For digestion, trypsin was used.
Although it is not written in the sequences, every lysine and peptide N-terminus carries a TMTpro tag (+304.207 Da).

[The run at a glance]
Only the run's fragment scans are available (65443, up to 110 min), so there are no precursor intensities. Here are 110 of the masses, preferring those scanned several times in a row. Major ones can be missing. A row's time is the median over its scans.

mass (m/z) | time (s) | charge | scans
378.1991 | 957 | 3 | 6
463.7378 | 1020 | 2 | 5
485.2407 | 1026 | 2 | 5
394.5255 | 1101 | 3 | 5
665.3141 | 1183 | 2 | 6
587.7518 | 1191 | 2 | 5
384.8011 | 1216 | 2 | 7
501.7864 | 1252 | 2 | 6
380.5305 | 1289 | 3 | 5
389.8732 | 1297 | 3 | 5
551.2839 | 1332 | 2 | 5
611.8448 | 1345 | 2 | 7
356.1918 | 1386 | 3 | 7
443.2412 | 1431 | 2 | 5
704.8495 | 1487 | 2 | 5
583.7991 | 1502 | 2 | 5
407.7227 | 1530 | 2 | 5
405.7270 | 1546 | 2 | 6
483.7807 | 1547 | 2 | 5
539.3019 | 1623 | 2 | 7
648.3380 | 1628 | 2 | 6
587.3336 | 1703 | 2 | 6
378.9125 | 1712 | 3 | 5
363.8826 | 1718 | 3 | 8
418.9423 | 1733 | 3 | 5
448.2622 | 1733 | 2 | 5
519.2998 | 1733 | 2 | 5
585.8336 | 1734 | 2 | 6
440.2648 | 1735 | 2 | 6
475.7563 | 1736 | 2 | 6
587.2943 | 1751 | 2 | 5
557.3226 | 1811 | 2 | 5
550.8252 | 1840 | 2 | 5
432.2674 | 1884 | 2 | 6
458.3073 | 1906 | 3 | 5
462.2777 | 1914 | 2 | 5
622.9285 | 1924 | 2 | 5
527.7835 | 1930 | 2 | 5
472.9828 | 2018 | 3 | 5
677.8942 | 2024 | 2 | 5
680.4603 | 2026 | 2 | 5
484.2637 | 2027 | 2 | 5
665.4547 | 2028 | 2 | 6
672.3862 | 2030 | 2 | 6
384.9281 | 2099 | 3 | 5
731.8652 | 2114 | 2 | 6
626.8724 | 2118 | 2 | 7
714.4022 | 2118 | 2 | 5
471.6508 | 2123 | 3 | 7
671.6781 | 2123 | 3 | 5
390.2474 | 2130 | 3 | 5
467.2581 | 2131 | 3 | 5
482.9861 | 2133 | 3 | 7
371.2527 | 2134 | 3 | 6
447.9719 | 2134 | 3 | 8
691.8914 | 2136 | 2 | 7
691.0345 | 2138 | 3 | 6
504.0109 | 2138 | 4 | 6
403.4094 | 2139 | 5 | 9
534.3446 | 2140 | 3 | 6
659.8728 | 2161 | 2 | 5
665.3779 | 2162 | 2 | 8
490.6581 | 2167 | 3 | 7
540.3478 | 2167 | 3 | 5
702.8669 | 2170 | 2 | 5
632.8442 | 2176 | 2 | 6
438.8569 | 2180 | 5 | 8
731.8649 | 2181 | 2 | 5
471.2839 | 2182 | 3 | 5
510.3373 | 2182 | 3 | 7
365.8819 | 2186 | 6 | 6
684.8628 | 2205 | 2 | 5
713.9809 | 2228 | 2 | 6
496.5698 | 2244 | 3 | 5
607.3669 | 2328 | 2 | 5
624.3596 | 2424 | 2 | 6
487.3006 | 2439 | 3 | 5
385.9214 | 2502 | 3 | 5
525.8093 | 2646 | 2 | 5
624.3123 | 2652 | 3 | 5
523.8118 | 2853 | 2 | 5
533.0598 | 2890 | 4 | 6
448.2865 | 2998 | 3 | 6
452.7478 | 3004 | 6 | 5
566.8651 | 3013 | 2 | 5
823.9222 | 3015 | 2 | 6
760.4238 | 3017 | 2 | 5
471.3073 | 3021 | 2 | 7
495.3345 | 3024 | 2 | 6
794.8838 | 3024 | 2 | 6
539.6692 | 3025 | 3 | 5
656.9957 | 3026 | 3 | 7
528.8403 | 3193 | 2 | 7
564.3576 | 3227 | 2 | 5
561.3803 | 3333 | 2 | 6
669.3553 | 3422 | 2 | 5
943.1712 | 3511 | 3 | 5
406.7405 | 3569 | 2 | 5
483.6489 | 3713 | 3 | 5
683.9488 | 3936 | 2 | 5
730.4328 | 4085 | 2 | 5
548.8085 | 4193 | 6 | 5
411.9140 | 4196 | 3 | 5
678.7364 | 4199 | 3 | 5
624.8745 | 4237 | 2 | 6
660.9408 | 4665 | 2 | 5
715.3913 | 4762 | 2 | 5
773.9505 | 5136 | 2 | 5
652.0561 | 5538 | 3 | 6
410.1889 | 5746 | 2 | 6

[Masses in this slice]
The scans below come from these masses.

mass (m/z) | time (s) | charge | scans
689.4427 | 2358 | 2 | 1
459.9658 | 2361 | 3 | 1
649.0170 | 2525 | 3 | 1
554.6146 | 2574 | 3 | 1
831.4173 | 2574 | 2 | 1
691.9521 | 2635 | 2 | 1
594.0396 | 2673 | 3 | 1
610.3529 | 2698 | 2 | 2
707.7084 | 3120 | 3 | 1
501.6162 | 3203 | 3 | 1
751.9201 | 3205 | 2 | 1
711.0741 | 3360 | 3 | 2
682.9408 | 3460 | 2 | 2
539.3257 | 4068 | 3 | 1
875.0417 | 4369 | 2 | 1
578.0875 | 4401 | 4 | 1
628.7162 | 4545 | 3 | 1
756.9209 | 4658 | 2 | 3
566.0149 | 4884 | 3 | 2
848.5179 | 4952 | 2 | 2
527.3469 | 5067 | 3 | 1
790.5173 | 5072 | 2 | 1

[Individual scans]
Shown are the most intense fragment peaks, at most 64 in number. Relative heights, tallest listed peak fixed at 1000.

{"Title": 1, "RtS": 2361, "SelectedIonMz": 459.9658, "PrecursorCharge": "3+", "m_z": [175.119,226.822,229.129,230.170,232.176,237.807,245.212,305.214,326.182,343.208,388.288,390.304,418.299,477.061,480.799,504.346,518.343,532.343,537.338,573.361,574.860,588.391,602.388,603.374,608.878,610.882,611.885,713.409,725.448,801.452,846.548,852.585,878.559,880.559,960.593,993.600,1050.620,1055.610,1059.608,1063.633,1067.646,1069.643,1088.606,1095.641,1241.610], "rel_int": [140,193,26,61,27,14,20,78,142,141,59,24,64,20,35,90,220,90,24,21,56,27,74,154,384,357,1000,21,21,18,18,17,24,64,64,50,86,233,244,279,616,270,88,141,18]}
Candidates:
1. LNAKPAR (near certain, 98%)
What each peak is:
- b4++, 518.343
- b3+, 603.374
- y3-NH3+, 326.182
- y3+, 343.208
- y1+, 175.119
- a2+, 504.346
- b2+, 532.343
- cleaved tag, 305.214
- b6++, 602.388
- b1+, 418.299
- y6+, 960.593
- y6++, 480.799
- y2-NH3+, 229.129
- a1+, 390.304
- y5+, 846.548

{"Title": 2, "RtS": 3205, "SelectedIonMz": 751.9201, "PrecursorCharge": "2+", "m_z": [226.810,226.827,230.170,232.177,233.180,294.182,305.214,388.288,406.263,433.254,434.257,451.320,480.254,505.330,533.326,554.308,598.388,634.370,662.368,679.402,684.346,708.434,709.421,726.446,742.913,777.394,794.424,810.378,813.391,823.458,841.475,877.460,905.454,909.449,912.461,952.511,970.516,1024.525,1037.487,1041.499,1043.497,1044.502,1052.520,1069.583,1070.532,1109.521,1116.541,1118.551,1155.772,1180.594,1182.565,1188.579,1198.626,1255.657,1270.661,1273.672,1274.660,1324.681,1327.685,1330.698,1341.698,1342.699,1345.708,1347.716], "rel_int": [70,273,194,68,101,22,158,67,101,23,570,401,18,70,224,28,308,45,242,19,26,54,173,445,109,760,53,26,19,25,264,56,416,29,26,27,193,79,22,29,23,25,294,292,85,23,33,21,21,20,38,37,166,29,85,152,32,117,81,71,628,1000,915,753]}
Candidates:
1. EVEDQFK (near certain, 99%)
What each peak is:
- b4+, 777.394
- b1+, 434.257
- y3+, 726.446
- b5+, 905.454
- y1+, 451.320
- y2+, 598.388
- b6+, 1052.520
- y6+, 1069.583
- y4+, 841.475
- b3+, 662.368
- b2+, 533.326
- y5+, 970.516
- y3-NH3+, 709.421
- cleaved tag, 305.214
- p-H2O++, 742.913
- a1+, 406.263
- a6+, 1024.525
- a2+, 505.330
- a5+, 877.460
- y3-H2O+, 708.434
- a3+, 634.370
- y5-H2O+, 952.511
- y4-H2O+, 823.458

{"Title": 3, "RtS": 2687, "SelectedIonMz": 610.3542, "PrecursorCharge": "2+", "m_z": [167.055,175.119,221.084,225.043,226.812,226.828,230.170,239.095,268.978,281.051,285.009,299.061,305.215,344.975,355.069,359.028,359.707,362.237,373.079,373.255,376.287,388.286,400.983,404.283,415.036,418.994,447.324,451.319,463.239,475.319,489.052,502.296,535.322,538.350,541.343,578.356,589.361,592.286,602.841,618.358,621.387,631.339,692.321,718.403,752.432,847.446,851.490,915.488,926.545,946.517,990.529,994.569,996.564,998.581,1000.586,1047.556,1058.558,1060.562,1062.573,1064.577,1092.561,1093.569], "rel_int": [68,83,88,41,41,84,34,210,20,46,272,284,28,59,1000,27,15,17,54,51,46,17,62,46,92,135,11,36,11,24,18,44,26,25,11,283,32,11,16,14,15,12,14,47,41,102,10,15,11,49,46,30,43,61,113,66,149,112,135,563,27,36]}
Candidates:
1. GINEEVVR (very likely, 90%)
What each peak is:
- b5+, 847.446
- y1+, 175.119
- y3+, 373.255
- b6+, 946.517
- b4+, 718.403
- y4+, 502.296
- b3+, 589.361
- cleaved tag, 305.215
- b2+, 475.319
- b1+, 362.237
- y5+, 631.339
- a2+, 447.324

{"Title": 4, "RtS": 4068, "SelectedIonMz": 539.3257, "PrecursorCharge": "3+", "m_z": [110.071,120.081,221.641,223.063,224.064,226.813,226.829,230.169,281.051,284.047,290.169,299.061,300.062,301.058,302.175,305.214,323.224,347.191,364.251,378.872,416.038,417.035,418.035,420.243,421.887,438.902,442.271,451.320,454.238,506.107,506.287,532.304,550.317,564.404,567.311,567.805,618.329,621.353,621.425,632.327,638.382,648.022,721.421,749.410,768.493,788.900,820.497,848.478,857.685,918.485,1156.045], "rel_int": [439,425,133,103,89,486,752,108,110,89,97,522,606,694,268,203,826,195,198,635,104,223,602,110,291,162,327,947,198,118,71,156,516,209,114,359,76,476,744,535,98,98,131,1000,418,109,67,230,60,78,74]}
Candidates:
1. SGTAQVFGLK (near certain, 99%)
What each peak is:
- b5+, 749.410
- y1+, 451.320
- y3+, 621.425
- b3+, 550.317
- b4+, 621.353
- imm(F), 120.081
- y4+, 768.493
- b6+, 848.478
- y2+, 564.404
- cleaved tag, 305.214
- a1+, 364.251
- b3-H2O+, 532.304
- a5+, 721.421

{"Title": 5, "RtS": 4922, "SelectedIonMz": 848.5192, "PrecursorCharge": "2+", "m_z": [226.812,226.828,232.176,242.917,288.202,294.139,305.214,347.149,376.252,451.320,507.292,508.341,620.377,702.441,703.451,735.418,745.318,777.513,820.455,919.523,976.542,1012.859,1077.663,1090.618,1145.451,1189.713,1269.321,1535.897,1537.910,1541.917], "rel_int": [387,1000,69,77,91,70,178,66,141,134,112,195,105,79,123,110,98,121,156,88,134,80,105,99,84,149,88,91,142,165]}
Candidates:
1. AMLAEVGLVGK (near certain, 99%)
What each peak is:
- y2+, 508.341
- cleaved tag, 305.214
- b5+, 820.455
- b1+, 376.252
- b7+, 976.542
- y1+, 451.320
- y5+, 777.513
- b2+, 507.292
- b3+, 620.377
- b6+, 919.523

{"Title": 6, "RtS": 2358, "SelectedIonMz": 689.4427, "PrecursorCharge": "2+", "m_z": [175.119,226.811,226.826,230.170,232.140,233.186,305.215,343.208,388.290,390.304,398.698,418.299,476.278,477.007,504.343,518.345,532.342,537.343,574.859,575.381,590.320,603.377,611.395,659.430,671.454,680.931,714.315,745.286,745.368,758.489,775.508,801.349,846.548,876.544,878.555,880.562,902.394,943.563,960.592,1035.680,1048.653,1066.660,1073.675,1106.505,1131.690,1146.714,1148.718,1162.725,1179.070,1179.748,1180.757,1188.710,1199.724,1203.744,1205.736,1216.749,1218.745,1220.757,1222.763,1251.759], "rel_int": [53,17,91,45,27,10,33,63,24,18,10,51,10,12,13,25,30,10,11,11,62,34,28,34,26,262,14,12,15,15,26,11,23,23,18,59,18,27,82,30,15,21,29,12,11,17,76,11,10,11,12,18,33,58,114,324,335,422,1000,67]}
The same neutral mass as scan 1, at another charge and at about the same time. The peaks in common include that scan's b1+, b2+, b3+, b4++, y1+, y3+, y5+ and y6+.
Candidates:
1. LNAKPAR (near certain, 98%)
What each peak is:
- p-NH3++, 680.931
- y6+, 960.592
- y3+, 343.208
- y1+, 175.119
- b1+, 418.299
- b3+, 603.377
- cleaved tag, 305.215
- b2+, 532.342
- b4+, 1035.680
- y6-NH3+, 943.563
- y4+, 775.508
- b4++, 518.345
- y5+, 846.548
- a1+, 390.304
- y4-NH3+, 758.489
- a2+, 504.343
- a3+, 575.381

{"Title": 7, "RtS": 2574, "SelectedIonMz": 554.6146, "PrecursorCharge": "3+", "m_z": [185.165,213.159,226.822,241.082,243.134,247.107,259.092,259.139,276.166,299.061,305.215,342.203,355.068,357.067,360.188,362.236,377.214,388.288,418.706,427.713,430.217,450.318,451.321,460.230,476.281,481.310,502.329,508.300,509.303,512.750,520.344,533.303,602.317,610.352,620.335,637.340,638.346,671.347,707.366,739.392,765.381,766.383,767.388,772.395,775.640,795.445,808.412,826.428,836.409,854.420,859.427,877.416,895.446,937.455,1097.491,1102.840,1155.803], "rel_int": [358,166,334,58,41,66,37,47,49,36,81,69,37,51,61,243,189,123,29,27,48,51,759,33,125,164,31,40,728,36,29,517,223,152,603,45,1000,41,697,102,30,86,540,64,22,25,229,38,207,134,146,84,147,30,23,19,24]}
Candidates:
1. GFEESTSSGVTTR (near certain, 99%)
What each peak is:
- b3+, 638.346
- b2+, 509.303
- y7+, 707.366
- y6+, 620.335
- b4+, 767.388
- y5+, 533.303
- b1+, 362.236
- y8+, 808.412
- b5-H2O+, 836.409
- y3+, 377.214
- a2+, 481.310
- a3+, 610.352
- y9+, 895.446
- b5+, 854.420
- y4+, 476.281
- a4+, 739.392
- cleaved tag, 305.215
- y3-NH3+, 360.188
- internal EE-H2O, 241.082
- y2+, 276.166
- y2-NH3+, 259.139
- a5+, 826.428
- internal EE, 259.092
- y10++, 512.750
- b6-H2O+, 937.455

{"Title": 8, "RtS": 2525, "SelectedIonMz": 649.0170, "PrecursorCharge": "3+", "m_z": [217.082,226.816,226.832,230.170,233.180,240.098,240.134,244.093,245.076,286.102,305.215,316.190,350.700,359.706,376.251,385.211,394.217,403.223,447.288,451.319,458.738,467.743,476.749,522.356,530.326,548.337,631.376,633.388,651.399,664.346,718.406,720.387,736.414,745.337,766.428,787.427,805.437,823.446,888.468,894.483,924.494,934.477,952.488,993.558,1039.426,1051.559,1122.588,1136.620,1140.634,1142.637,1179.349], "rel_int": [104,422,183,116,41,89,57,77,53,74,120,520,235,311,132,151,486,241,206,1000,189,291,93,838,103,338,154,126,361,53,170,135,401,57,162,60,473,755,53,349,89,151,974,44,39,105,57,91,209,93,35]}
Candidates:
1. AATTSSEVAGDEAK (near certain, 99%)
What each peak is:
- y1+, 451.319
- b7+, 952.488
- y2+, 522.356
- b6+, 823.446
- b6-H2O+, 805.437
- b5+, 736.414
- y3+, 651.399
- y6+, 894.483
- b3+, 548.337
- y5-H2O++, 403.223
- b2+, 447.288
- b5-H2O+, 718.406
- y4+, 766.428
- b4-H2O+, 631.376
- b7-H2O+, 934.477
- b1+, 376.251
- y3-H2O+, 633.388
- cleaved tag, 305.215
- b8+, 1051.559
- internal SE, 217.082
- b3-H2O+, 530.326
- a7+, 924.494
- internal AGD, 244.093
- b9+, 1122.588
- internal DE, 245.076
- y7+, 993.558

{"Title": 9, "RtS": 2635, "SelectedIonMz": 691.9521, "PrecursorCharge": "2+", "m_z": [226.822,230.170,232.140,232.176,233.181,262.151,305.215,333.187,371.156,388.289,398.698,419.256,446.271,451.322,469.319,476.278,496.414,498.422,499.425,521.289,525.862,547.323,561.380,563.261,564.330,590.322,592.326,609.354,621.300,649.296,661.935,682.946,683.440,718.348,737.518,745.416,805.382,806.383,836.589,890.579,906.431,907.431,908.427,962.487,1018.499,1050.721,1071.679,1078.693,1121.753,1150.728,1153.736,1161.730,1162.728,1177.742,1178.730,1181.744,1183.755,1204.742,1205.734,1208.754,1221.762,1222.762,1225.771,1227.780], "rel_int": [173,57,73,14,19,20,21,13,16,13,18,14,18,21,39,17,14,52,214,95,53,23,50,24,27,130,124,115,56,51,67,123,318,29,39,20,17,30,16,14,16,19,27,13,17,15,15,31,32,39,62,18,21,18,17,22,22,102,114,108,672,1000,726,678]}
Candidates:
1. KVTLASR (very likely, 90%)
What each peak is:
- p-NH3++, 683.440
- p-H2O++, 682.946
- b4++, 525.862
- b5++, 561.380
- b1+, 737.518
- b5+, 1121.753
- y5+, 547.323
- cleaved tag, 305.215
- y2+, 262.151
- y4+, 446.271
- b2+, 836.589
- b4+, 1050.721
- y3+, 333.187

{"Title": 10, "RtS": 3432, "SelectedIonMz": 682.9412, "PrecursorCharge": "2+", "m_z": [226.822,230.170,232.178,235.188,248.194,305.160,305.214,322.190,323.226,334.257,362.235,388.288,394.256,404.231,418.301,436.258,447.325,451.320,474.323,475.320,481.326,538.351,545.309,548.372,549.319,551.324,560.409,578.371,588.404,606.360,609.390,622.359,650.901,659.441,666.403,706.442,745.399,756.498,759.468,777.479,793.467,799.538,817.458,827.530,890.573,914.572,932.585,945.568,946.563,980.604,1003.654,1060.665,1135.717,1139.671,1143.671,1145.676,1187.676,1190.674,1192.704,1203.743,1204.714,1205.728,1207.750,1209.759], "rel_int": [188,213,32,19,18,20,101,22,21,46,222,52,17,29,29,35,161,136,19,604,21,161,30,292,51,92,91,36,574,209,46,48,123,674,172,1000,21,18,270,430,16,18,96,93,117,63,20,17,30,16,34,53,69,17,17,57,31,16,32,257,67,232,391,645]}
Candidates:
1. GLIAPASK (near certain, 99%)
What each peak is:
- y4+, 706.442
- b4+, 659.441
- b2+, 475.320
- b3+, 588.404
- y5+, 777.479
- y5-H2O+, 759.468
- b1+, 362.235
- a2+, 447.325
- y2+, 538.351
- y1+, 451.320
- cleaved tag, 305.214
- b6+, 827.530
- a3+, 560.409
- y3+, 609.390
- y7+, 1003.654
- b5+, 756.498
- a6+, 799.538

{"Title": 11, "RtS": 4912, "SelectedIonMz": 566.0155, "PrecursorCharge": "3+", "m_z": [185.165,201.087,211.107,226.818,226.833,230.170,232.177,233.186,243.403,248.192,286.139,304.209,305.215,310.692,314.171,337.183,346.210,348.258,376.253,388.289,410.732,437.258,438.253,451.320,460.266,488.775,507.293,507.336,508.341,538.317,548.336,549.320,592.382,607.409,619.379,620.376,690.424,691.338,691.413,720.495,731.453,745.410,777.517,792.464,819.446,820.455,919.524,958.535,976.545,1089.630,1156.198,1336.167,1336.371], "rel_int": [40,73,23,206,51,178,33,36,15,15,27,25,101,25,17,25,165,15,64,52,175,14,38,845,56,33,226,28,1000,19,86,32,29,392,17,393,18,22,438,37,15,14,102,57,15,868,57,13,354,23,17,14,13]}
The same neutral mass as scan 5, in a different charge state and at about the same time. Recurring here: that scan's b2+, b3+, b5+, b6+, b7+, y1+, y2+ and y5+.
Candidates:
1. AMLAEVGLVGK (near certain, 99%)
What each peak is:
- y2+, 508.341
- b5+, 820.455
- y1+, 451.320
- b4+, 691.413
- b3+, 620.376
- y3+, 607.409
- b7+, 976.545
- b2+, 507.293
- y5+, 777.517
- cleaved tag, 305.215
- internal AE, 201.087
- b1+, 376.253
- a5+, 792.464
- b6+, 919.524
- y4+, 720.495
- a3+, 592.382
- internal EVG, 286.139
- y3++, 304.209
- b8+, 1089.630
- internal LAE, 314.171
- a1+, 348.258
- b7-H2O+, 958.535

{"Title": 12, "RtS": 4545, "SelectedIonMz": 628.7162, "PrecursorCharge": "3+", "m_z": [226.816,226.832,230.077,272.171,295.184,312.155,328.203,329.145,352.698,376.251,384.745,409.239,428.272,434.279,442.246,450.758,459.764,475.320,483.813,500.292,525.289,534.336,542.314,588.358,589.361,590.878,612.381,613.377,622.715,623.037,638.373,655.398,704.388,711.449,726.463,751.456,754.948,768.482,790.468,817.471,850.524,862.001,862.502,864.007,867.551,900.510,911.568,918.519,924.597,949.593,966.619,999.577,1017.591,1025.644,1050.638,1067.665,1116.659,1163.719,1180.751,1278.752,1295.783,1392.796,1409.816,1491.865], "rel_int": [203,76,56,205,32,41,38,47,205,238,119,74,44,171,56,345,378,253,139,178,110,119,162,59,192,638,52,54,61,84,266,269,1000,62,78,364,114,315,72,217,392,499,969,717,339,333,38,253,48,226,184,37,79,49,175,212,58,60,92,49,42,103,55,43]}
Candidates:
1. AVNDLTVVILNRPR (near certain, 99%)
What each peak is:
- b4+, 704.388
- y10++, 590.878
- y7-NH3+, 850.524
- y6-NH3+, 751.456
- y7+, 867.551
- b6-H2O+, 900.510
- y6+, 768.482
- y5+, 655.398
- y5-NH3+, 638.373
- b2+, 475.320
- b6+, 918.519
- b1+, 376.251
- y8-NH3+, 949.593
- b5+, 817.471
- y9+, 1067.665
- y2+, 272.171
- b3+, 589.361
- y8+, 966.619
- y9-NH3+, 1050.638
- y7++, 434.279
- y4+, 542.314
- y8++, 483.813
- y6++, 384.745
- y9++, 534.336
- y13++, 754.948
- y4-NH3+, 525.289
- y12-NH3+, 1392.796
- y10+, 1180.751
- p-NH3+++, 623.037
- b7+, 1017.591
- p-H2O+++, 622.715
- y10-NH3+, 1163.719
- b8+, 1116.659
- internal ND, 230.077
- y12+, 1409.816
- y11-NH3+, 1278.752
- internal VND, 329.145
- y3+, 428.272
- y13-NH3+, 1491.865
- y11+, 1295.783
- y5++, 328.203
- b7-H2O+, 999.577

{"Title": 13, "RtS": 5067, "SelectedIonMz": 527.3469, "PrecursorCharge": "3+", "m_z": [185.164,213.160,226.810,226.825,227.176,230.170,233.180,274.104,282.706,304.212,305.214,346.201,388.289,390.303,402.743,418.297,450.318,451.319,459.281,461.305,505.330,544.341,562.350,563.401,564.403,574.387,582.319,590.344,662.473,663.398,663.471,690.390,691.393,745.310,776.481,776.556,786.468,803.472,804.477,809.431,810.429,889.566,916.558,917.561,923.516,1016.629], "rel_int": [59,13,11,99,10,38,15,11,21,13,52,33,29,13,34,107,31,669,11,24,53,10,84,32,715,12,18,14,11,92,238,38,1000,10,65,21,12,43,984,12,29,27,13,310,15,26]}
Candidates:
1. LSGELLVLK (very likely, 95%)
What each peak is:
- b4+, 691.393
- b5+, 804.477
- y2+, 564.403
- y1+, 451.319
- b6+, 917.561
- y3+, 663.471
- b1+, 418.297
- a4+, 663.398
- b3+, 562.350
- a5+, 776.481
- internal LV-CO, 185.164
- b2+, 505.330
- cleaved tag, 305.214
- a6+, 889.566
- b7+, 1016.629
- y4+, 776.556
- y2++, 282.706
- a1+, 390.303
- internal LV, 213.160
- b5-H2O+, 786.468
- internal SGE, 274.104
- b3-H2O+, 544.341
- internal LL, 227.176

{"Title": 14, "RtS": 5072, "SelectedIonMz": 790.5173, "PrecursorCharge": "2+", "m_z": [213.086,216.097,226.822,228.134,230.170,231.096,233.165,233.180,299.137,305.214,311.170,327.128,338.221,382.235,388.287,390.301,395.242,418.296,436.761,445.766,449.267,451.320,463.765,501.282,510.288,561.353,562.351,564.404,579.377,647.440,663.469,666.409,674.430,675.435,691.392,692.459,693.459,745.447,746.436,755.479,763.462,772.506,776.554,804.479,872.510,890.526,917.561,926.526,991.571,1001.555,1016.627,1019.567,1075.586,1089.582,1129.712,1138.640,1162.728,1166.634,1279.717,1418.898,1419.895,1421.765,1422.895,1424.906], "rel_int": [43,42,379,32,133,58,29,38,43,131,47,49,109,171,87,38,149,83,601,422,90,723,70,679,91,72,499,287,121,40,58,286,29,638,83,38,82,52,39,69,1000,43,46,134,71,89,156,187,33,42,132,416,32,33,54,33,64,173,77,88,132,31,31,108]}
The same neutral mass as scan 13, at another charge and at about the same time. The peaks in common include scan 13's b4+, b5+, b6+, b7+, y1+, y2+, y3+ and y4+.
Candidates:
1. LSGELLVLK (very likely, 95%)
What each peak is:
- y1+, 451.320
- b3+, 562.351
- y2+, 564.404
- b6+, 917.561
- b5+, 804.479
- b7+, 1016.627
- cleaved tag, 305.214
- b4+, 691.392
- b1+, 418.296
- y8+, 1162.728
- y3+, 663.469
- b8+, 1129.712
- y4+, 776.554
- a1+, 390.301
Likely co-fragmented peptide: GSLLNTEFLYYPSQK (3+, m/z 790.11): b2+ 449.267, y2+ 579.377, y3+ 666.409, b4+ 675.435, y4+ 763.462, b6+ 890.526, y5+ 926.526, b7+ 1019.567, y6+ 1089.582, b8+ 1166.634, b9+ 1279.717

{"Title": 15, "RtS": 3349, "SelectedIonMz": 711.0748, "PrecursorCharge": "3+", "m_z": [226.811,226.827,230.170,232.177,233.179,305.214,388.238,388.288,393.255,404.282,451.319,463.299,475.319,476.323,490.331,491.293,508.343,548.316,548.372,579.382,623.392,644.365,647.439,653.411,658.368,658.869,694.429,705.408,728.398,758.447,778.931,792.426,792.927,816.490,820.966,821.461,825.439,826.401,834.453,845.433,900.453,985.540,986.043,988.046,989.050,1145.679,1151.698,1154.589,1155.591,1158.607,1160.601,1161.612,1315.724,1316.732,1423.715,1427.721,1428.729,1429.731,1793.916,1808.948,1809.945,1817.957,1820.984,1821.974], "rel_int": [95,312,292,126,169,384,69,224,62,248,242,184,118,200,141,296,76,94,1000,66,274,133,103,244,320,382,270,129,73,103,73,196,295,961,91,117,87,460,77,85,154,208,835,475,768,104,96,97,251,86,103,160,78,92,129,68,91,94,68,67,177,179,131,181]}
Candidates:
1. WGYDGKPGNPK (near certain, 99%)
What each peak is:
- y2+, 548.372
- y5+, 816.490
- b4+, 826.401
- cleaved tag, 305.214
- b6++ iso1, 658.869
- b6++, 658.368
- b1+, 491.293
- b9++ iso1, 792.927
- y7++, 653.411
- y1+, 451.319
- b9++, 792.426
- a1+, 463.299
- y10++ iso1, 821.461
- b2+, 548.316
- b6+ iso1, 1316.732
- y10++, 820.966
- b6+, 1315.724

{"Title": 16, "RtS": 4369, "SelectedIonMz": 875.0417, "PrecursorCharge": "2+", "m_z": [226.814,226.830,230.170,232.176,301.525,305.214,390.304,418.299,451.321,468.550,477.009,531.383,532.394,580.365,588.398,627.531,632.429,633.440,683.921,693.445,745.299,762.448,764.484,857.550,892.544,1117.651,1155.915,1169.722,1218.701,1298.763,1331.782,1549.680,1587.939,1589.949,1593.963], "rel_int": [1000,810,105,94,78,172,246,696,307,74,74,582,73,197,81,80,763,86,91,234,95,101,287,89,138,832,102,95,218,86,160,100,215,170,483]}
Candidates:
1. LLTPQQALEK (near certain, 99%)
What each peak is:
- y7+, 1117.651
- b3+, 632.429
- b1+, 418.299
- b2+, 531.383
- y1+, 451.321
- y4+, 764.484
- a1+, 390.304
- y3+, 693.445
- y8+, 1218.701
- y2+, 580.365
- cleaved tag, 305.214
- y9+, 1331.782
- y5+, 892.544
- b8+, 1169.722
- b5+, 857.550
- b9+, 1298.763

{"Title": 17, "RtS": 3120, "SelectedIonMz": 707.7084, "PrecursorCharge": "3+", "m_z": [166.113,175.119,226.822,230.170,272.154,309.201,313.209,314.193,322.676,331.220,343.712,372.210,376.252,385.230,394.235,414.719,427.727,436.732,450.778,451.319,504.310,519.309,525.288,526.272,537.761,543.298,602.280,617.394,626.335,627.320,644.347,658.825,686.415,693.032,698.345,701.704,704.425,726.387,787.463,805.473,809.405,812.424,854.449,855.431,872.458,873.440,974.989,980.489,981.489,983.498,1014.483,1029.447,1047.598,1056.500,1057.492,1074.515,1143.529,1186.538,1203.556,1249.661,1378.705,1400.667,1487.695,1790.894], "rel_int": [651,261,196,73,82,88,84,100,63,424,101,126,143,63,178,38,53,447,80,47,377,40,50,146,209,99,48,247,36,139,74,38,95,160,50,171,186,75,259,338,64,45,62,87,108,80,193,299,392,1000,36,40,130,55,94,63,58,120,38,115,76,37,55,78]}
Candidates:
1. AQLSTIESDEVTPDRR (near certain, 99%)
What each peak is:
- y2++, 166.113
- y7++, 436.732
- y2+, 331.220
- b2+, 504.310
- b5+, 805.473
- y1+, 175.119
- b5-H2O+, 787.463
- b3+, 617.394
- y9++, 537.761
- b4+, 704.425
- p-H2O+++, 701.704
- y4-NH3+, 526.272
- b1+, 376.252
- y5-NH3+, 627.320
- b7+, 1047.598
- y6++, 372.210
- y10-NH3+, 1186.538
- b9+, 1249.661
- y7+, 872.458
- y2-NH3+, 314.193
- y4+, 543.298
- b4-H2O+, 686.415
- y9-NH3+, 1057.492
- y7-NH3+, 855.431
- y2-H2O+, 313.209
- y4++, 272.154
- y15++, 873.440
- b14+, 1790.894
- b10+, 1378.705
- y6-NH3+, 726.387
- y5+, 644.347
- y14++, 809.405
- y5++, 322.676
- y9+, 1074.515
- y7-H2O+, 854.449
- y9-H2O+, 1056.500
- y13-NH3+, 1487.695
- y7-H2O++, 427.727
- y4-H2O+, 525.288
- y10++, 602.280
- y11++, 658.825
- y10+, 1203.556
- y12-NH3+, 1400.667
- y5-H2O+, 626.335

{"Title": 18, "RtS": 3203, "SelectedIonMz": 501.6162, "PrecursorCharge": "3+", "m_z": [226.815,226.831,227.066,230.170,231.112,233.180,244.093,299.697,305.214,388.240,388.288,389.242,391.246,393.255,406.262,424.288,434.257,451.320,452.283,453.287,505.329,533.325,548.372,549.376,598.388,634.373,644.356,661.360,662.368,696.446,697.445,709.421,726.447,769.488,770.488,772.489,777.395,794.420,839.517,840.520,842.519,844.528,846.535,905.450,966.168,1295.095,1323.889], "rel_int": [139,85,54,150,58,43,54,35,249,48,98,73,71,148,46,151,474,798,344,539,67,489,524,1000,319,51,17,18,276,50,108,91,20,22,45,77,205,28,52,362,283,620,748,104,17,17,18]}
The same neutral mass as scan 2, in a different charge state and at about the same time. Shared peaks include scan 2's b1+, b2+, b3+, b4+, b5+, y1+, y2+ and y3+.
Candidates:
1. EVEDQFK (near certain, 98%)
What each peak is:
- y1+, 451.320
- b2+, 533.325
- b1+, 434.257
- y2+, 598.388
- b3+, 662.368
- cleaved tag, 305.214
- b4+, 777.395
- b5+, 905.450
- y3-NH3+, 709.421
- a2+, 505.329
- a3+, 634.373
- a1+, 406.262
- y2++, 299.697
- y3+, 726.447
- b3-H2O+, 644.356

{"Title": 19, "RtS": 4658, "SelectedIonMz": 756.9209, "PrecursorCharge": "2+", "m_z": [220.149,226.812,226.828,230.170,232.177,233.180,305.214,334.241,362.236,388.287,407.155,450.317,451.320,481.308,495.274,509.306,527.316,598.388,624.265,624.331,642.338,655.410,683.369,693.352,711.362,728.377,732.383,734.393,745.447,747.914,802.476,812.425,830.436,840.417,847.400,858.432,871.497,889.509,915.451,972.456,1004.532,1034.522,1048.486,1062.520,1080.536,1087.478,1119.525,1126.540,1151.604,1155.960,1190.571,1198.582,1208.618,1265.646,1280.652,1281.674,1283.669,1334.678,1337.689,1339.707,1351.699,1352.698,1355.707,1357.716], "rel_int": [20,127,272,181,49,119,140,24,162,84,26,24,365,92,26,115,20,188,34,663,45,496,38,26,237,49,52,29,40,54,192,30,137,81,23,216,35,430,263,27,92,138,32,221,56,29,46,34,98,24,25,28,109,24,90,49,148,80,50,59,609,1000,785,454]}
Candidates:
1. GFDSFGFK (near certain, 99%)
What each peak is:
- b3+, 624.331
- y3+, 655.410
- y5+, 889.509
- y1+, 451.320
- b6+, 915.451
- b4+, 711.362
- b7+, 1062.520
- b5+, 858.432
- y4+, 802.476
- y2+, 598.388
- b1+, 362.236
- cleaved tag, 305.214
- a7+, 1034.522
- a5+, 830.436
- b2+, 509.306
- y7+, 1151.604
- a2+, 481.308
- y6+, 1004.532
- b5-H2O+, 840.417
- p-H2O++, 747.914
- a4+, 683.369
- y5-H2O+, 871.497
- b4-H2O+, 693.352
- internal DSFG, 407.155
- a1+, 334.241

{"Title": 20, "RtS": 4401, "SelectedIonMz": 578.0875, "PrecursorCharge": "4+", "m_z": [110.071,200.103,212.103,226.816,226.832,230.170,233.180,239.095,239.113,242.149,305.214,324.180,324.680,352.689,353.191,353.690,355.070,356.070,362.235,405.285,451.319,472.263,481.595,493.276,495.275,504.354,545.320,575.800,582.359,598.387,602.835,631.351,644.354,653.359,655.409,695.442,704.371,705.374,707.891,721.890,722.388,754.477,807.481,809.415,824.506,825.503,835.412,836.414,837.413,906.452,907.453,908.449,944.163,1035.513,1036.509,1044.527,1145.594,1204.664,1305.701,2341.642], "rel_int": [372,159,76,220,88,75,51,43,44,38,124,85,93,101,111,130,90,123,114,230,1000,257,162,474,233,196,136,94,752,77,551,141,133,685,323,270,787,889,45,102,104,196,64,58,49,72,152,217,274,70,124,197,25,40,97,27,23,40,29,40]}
Candidates:
1. RPFVIGDDTHLVGFK (very likely, 95%)
What each peak is:
- y1+, 451.319
- b9++, 653.359
- b8++, 602.835
- imm(H), 110.071
- y3+, 655.409
- y4+, 754.477
- b10+++, 481.595
- b7++, 545.320
- b9-H2O++, 644.354
- cleaved tag, 305.214
- b10++ iso1, 722.388
- b10++, 721.890
- y2+, 598.387
- b8+, 1204.664
- b9+, 1305.701
Likely co-fragmented peptide: GMPGGMAQLMK (3+, m/z 576.99): b2+ 493.276, y2+ 582.359, y3+ 695.442, b5+ 704.371, b6+ 835.412, b7+ 906.452

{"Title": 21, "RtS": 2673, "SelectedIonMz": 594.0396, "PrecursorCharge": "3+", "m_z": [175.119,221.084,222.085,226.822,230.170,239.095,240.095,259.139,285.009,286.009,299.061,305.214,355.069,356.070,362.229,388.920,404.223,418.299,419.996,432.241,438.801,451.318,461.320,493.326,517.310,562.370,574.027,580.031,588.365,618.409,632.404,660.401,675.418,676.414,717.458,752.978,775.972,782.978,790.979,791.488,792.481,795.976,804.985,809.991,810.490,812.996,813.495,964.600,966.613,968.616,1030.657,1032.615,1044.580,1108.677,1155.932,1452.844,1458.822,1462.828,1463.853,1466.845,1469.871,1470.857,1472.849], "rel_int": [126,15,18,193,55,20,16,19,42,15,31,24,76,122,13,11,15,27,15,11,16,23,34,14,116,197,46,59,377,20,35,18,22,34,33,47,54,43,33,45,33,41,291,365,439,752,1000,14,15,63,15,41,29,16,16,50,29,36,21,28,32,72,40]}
Candidates:
1. RKLQELGATR (near certain, 99%)
What each peak is:
- p-NH3+++, 588.365
- y1+, 175.119
- y5+, 517.310
- b8++, 752.978
- b5++, 632.404
- b1+, 461.320
- b7++, 717.458
- cleaved tag, 305.214
- y2-NH3+, 259.139
- y9++, 660.401
- b2-NH3++, 438.801
- y4+, 404.223

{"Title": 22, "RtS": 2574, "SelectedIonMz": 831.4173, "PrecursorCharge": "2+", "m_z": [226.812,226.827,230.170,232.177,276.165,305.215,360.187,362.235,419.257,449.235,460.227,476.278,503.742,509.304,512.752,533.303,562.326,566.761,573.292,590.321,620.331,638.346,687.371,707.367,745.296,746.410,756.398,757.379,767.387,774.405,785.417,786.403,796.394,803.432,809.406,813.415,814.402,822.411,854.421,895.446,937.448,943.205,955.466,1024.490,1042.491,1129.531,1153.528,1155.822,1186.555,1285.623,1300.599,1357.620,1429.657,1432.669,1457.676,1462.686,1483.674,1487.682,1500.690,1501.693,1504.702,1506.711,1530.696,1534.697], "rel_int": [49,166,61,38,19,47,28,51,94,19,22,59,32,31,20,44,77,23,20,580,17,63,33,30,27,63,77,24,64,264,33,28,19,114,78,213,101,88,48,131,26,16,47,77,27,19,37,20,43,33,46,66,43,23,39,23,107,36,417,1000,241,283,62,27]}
The same neutral mass as scan 7, at another charge and at about the same time. The peaks in common include scan 7's b5+, y2+, y4+, y5+, y6+, y7+, y9+ and y10++.
Candidates:
1. GFEESTSSGVTTR (near certain, 99%)
What each peak is:
- y9+, 895.446
- p-H2O++, 822.411
- y10+, 1024.490
- b4+, 767.387
- b3+, 638.346
- y4+, 476.278
- b1+, 362.235
- b5+, 854.421
- cleaved tag, 305.215
- b6+, 955.466
- y12+, 1300.599
- y5+, 533.303
- b9+, 1186.555
- y11+, 1153.528
- b10+, 1285.623
- y10-H2O++, 503.742
- b2+, 509.304
- y7+, 707.367
- y3-NH3+, 360.187
- b7+, 1042.491
- b6-H2O+, 937.448
- y10++, 512.752
- b8+, 1129.531
- y2+, 276.165
- y6+, 620.331

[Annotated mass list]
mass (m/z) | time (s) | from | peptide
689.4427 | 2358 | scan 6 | LNAKPAR
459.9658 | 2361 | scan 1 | LNAKPAR
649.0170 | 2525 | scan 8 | AATTSSEVAGDEAK
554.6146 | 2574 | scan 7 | GFEESTSSGVTTR
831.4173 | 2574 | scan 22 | GFEESTSSGVTTR
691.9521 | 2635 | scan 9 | KVTLASR
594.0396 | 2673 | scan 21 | RKLQELGATR
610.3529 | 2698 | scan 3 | GINEEVVR
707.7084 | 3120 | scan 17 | AQLSTIESDEVTPDRR
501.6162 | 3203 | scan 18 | EVEDQFK
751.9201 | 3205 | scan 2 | EVEDQFK
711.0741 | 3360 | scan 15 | WGYDGKPGNPK
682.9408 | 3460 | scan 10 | GLIAPASK
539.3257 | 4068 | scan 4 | SGTAQVFGLK
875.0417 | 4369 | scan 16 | LLTPQQALEK
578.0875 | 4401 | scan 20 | RPFVIGDDTHLVGFK
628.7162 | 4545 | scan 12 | AVNDLTVVILNRPR
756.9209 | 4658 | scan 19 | GFDSFGFK
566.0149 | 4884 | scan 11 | AMLAEVGLVGK
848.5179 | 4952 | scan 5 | AMLAEVGLVGK
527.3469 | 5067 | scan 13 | LSGELLVLK
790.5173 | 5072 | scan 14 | LSGELLVLK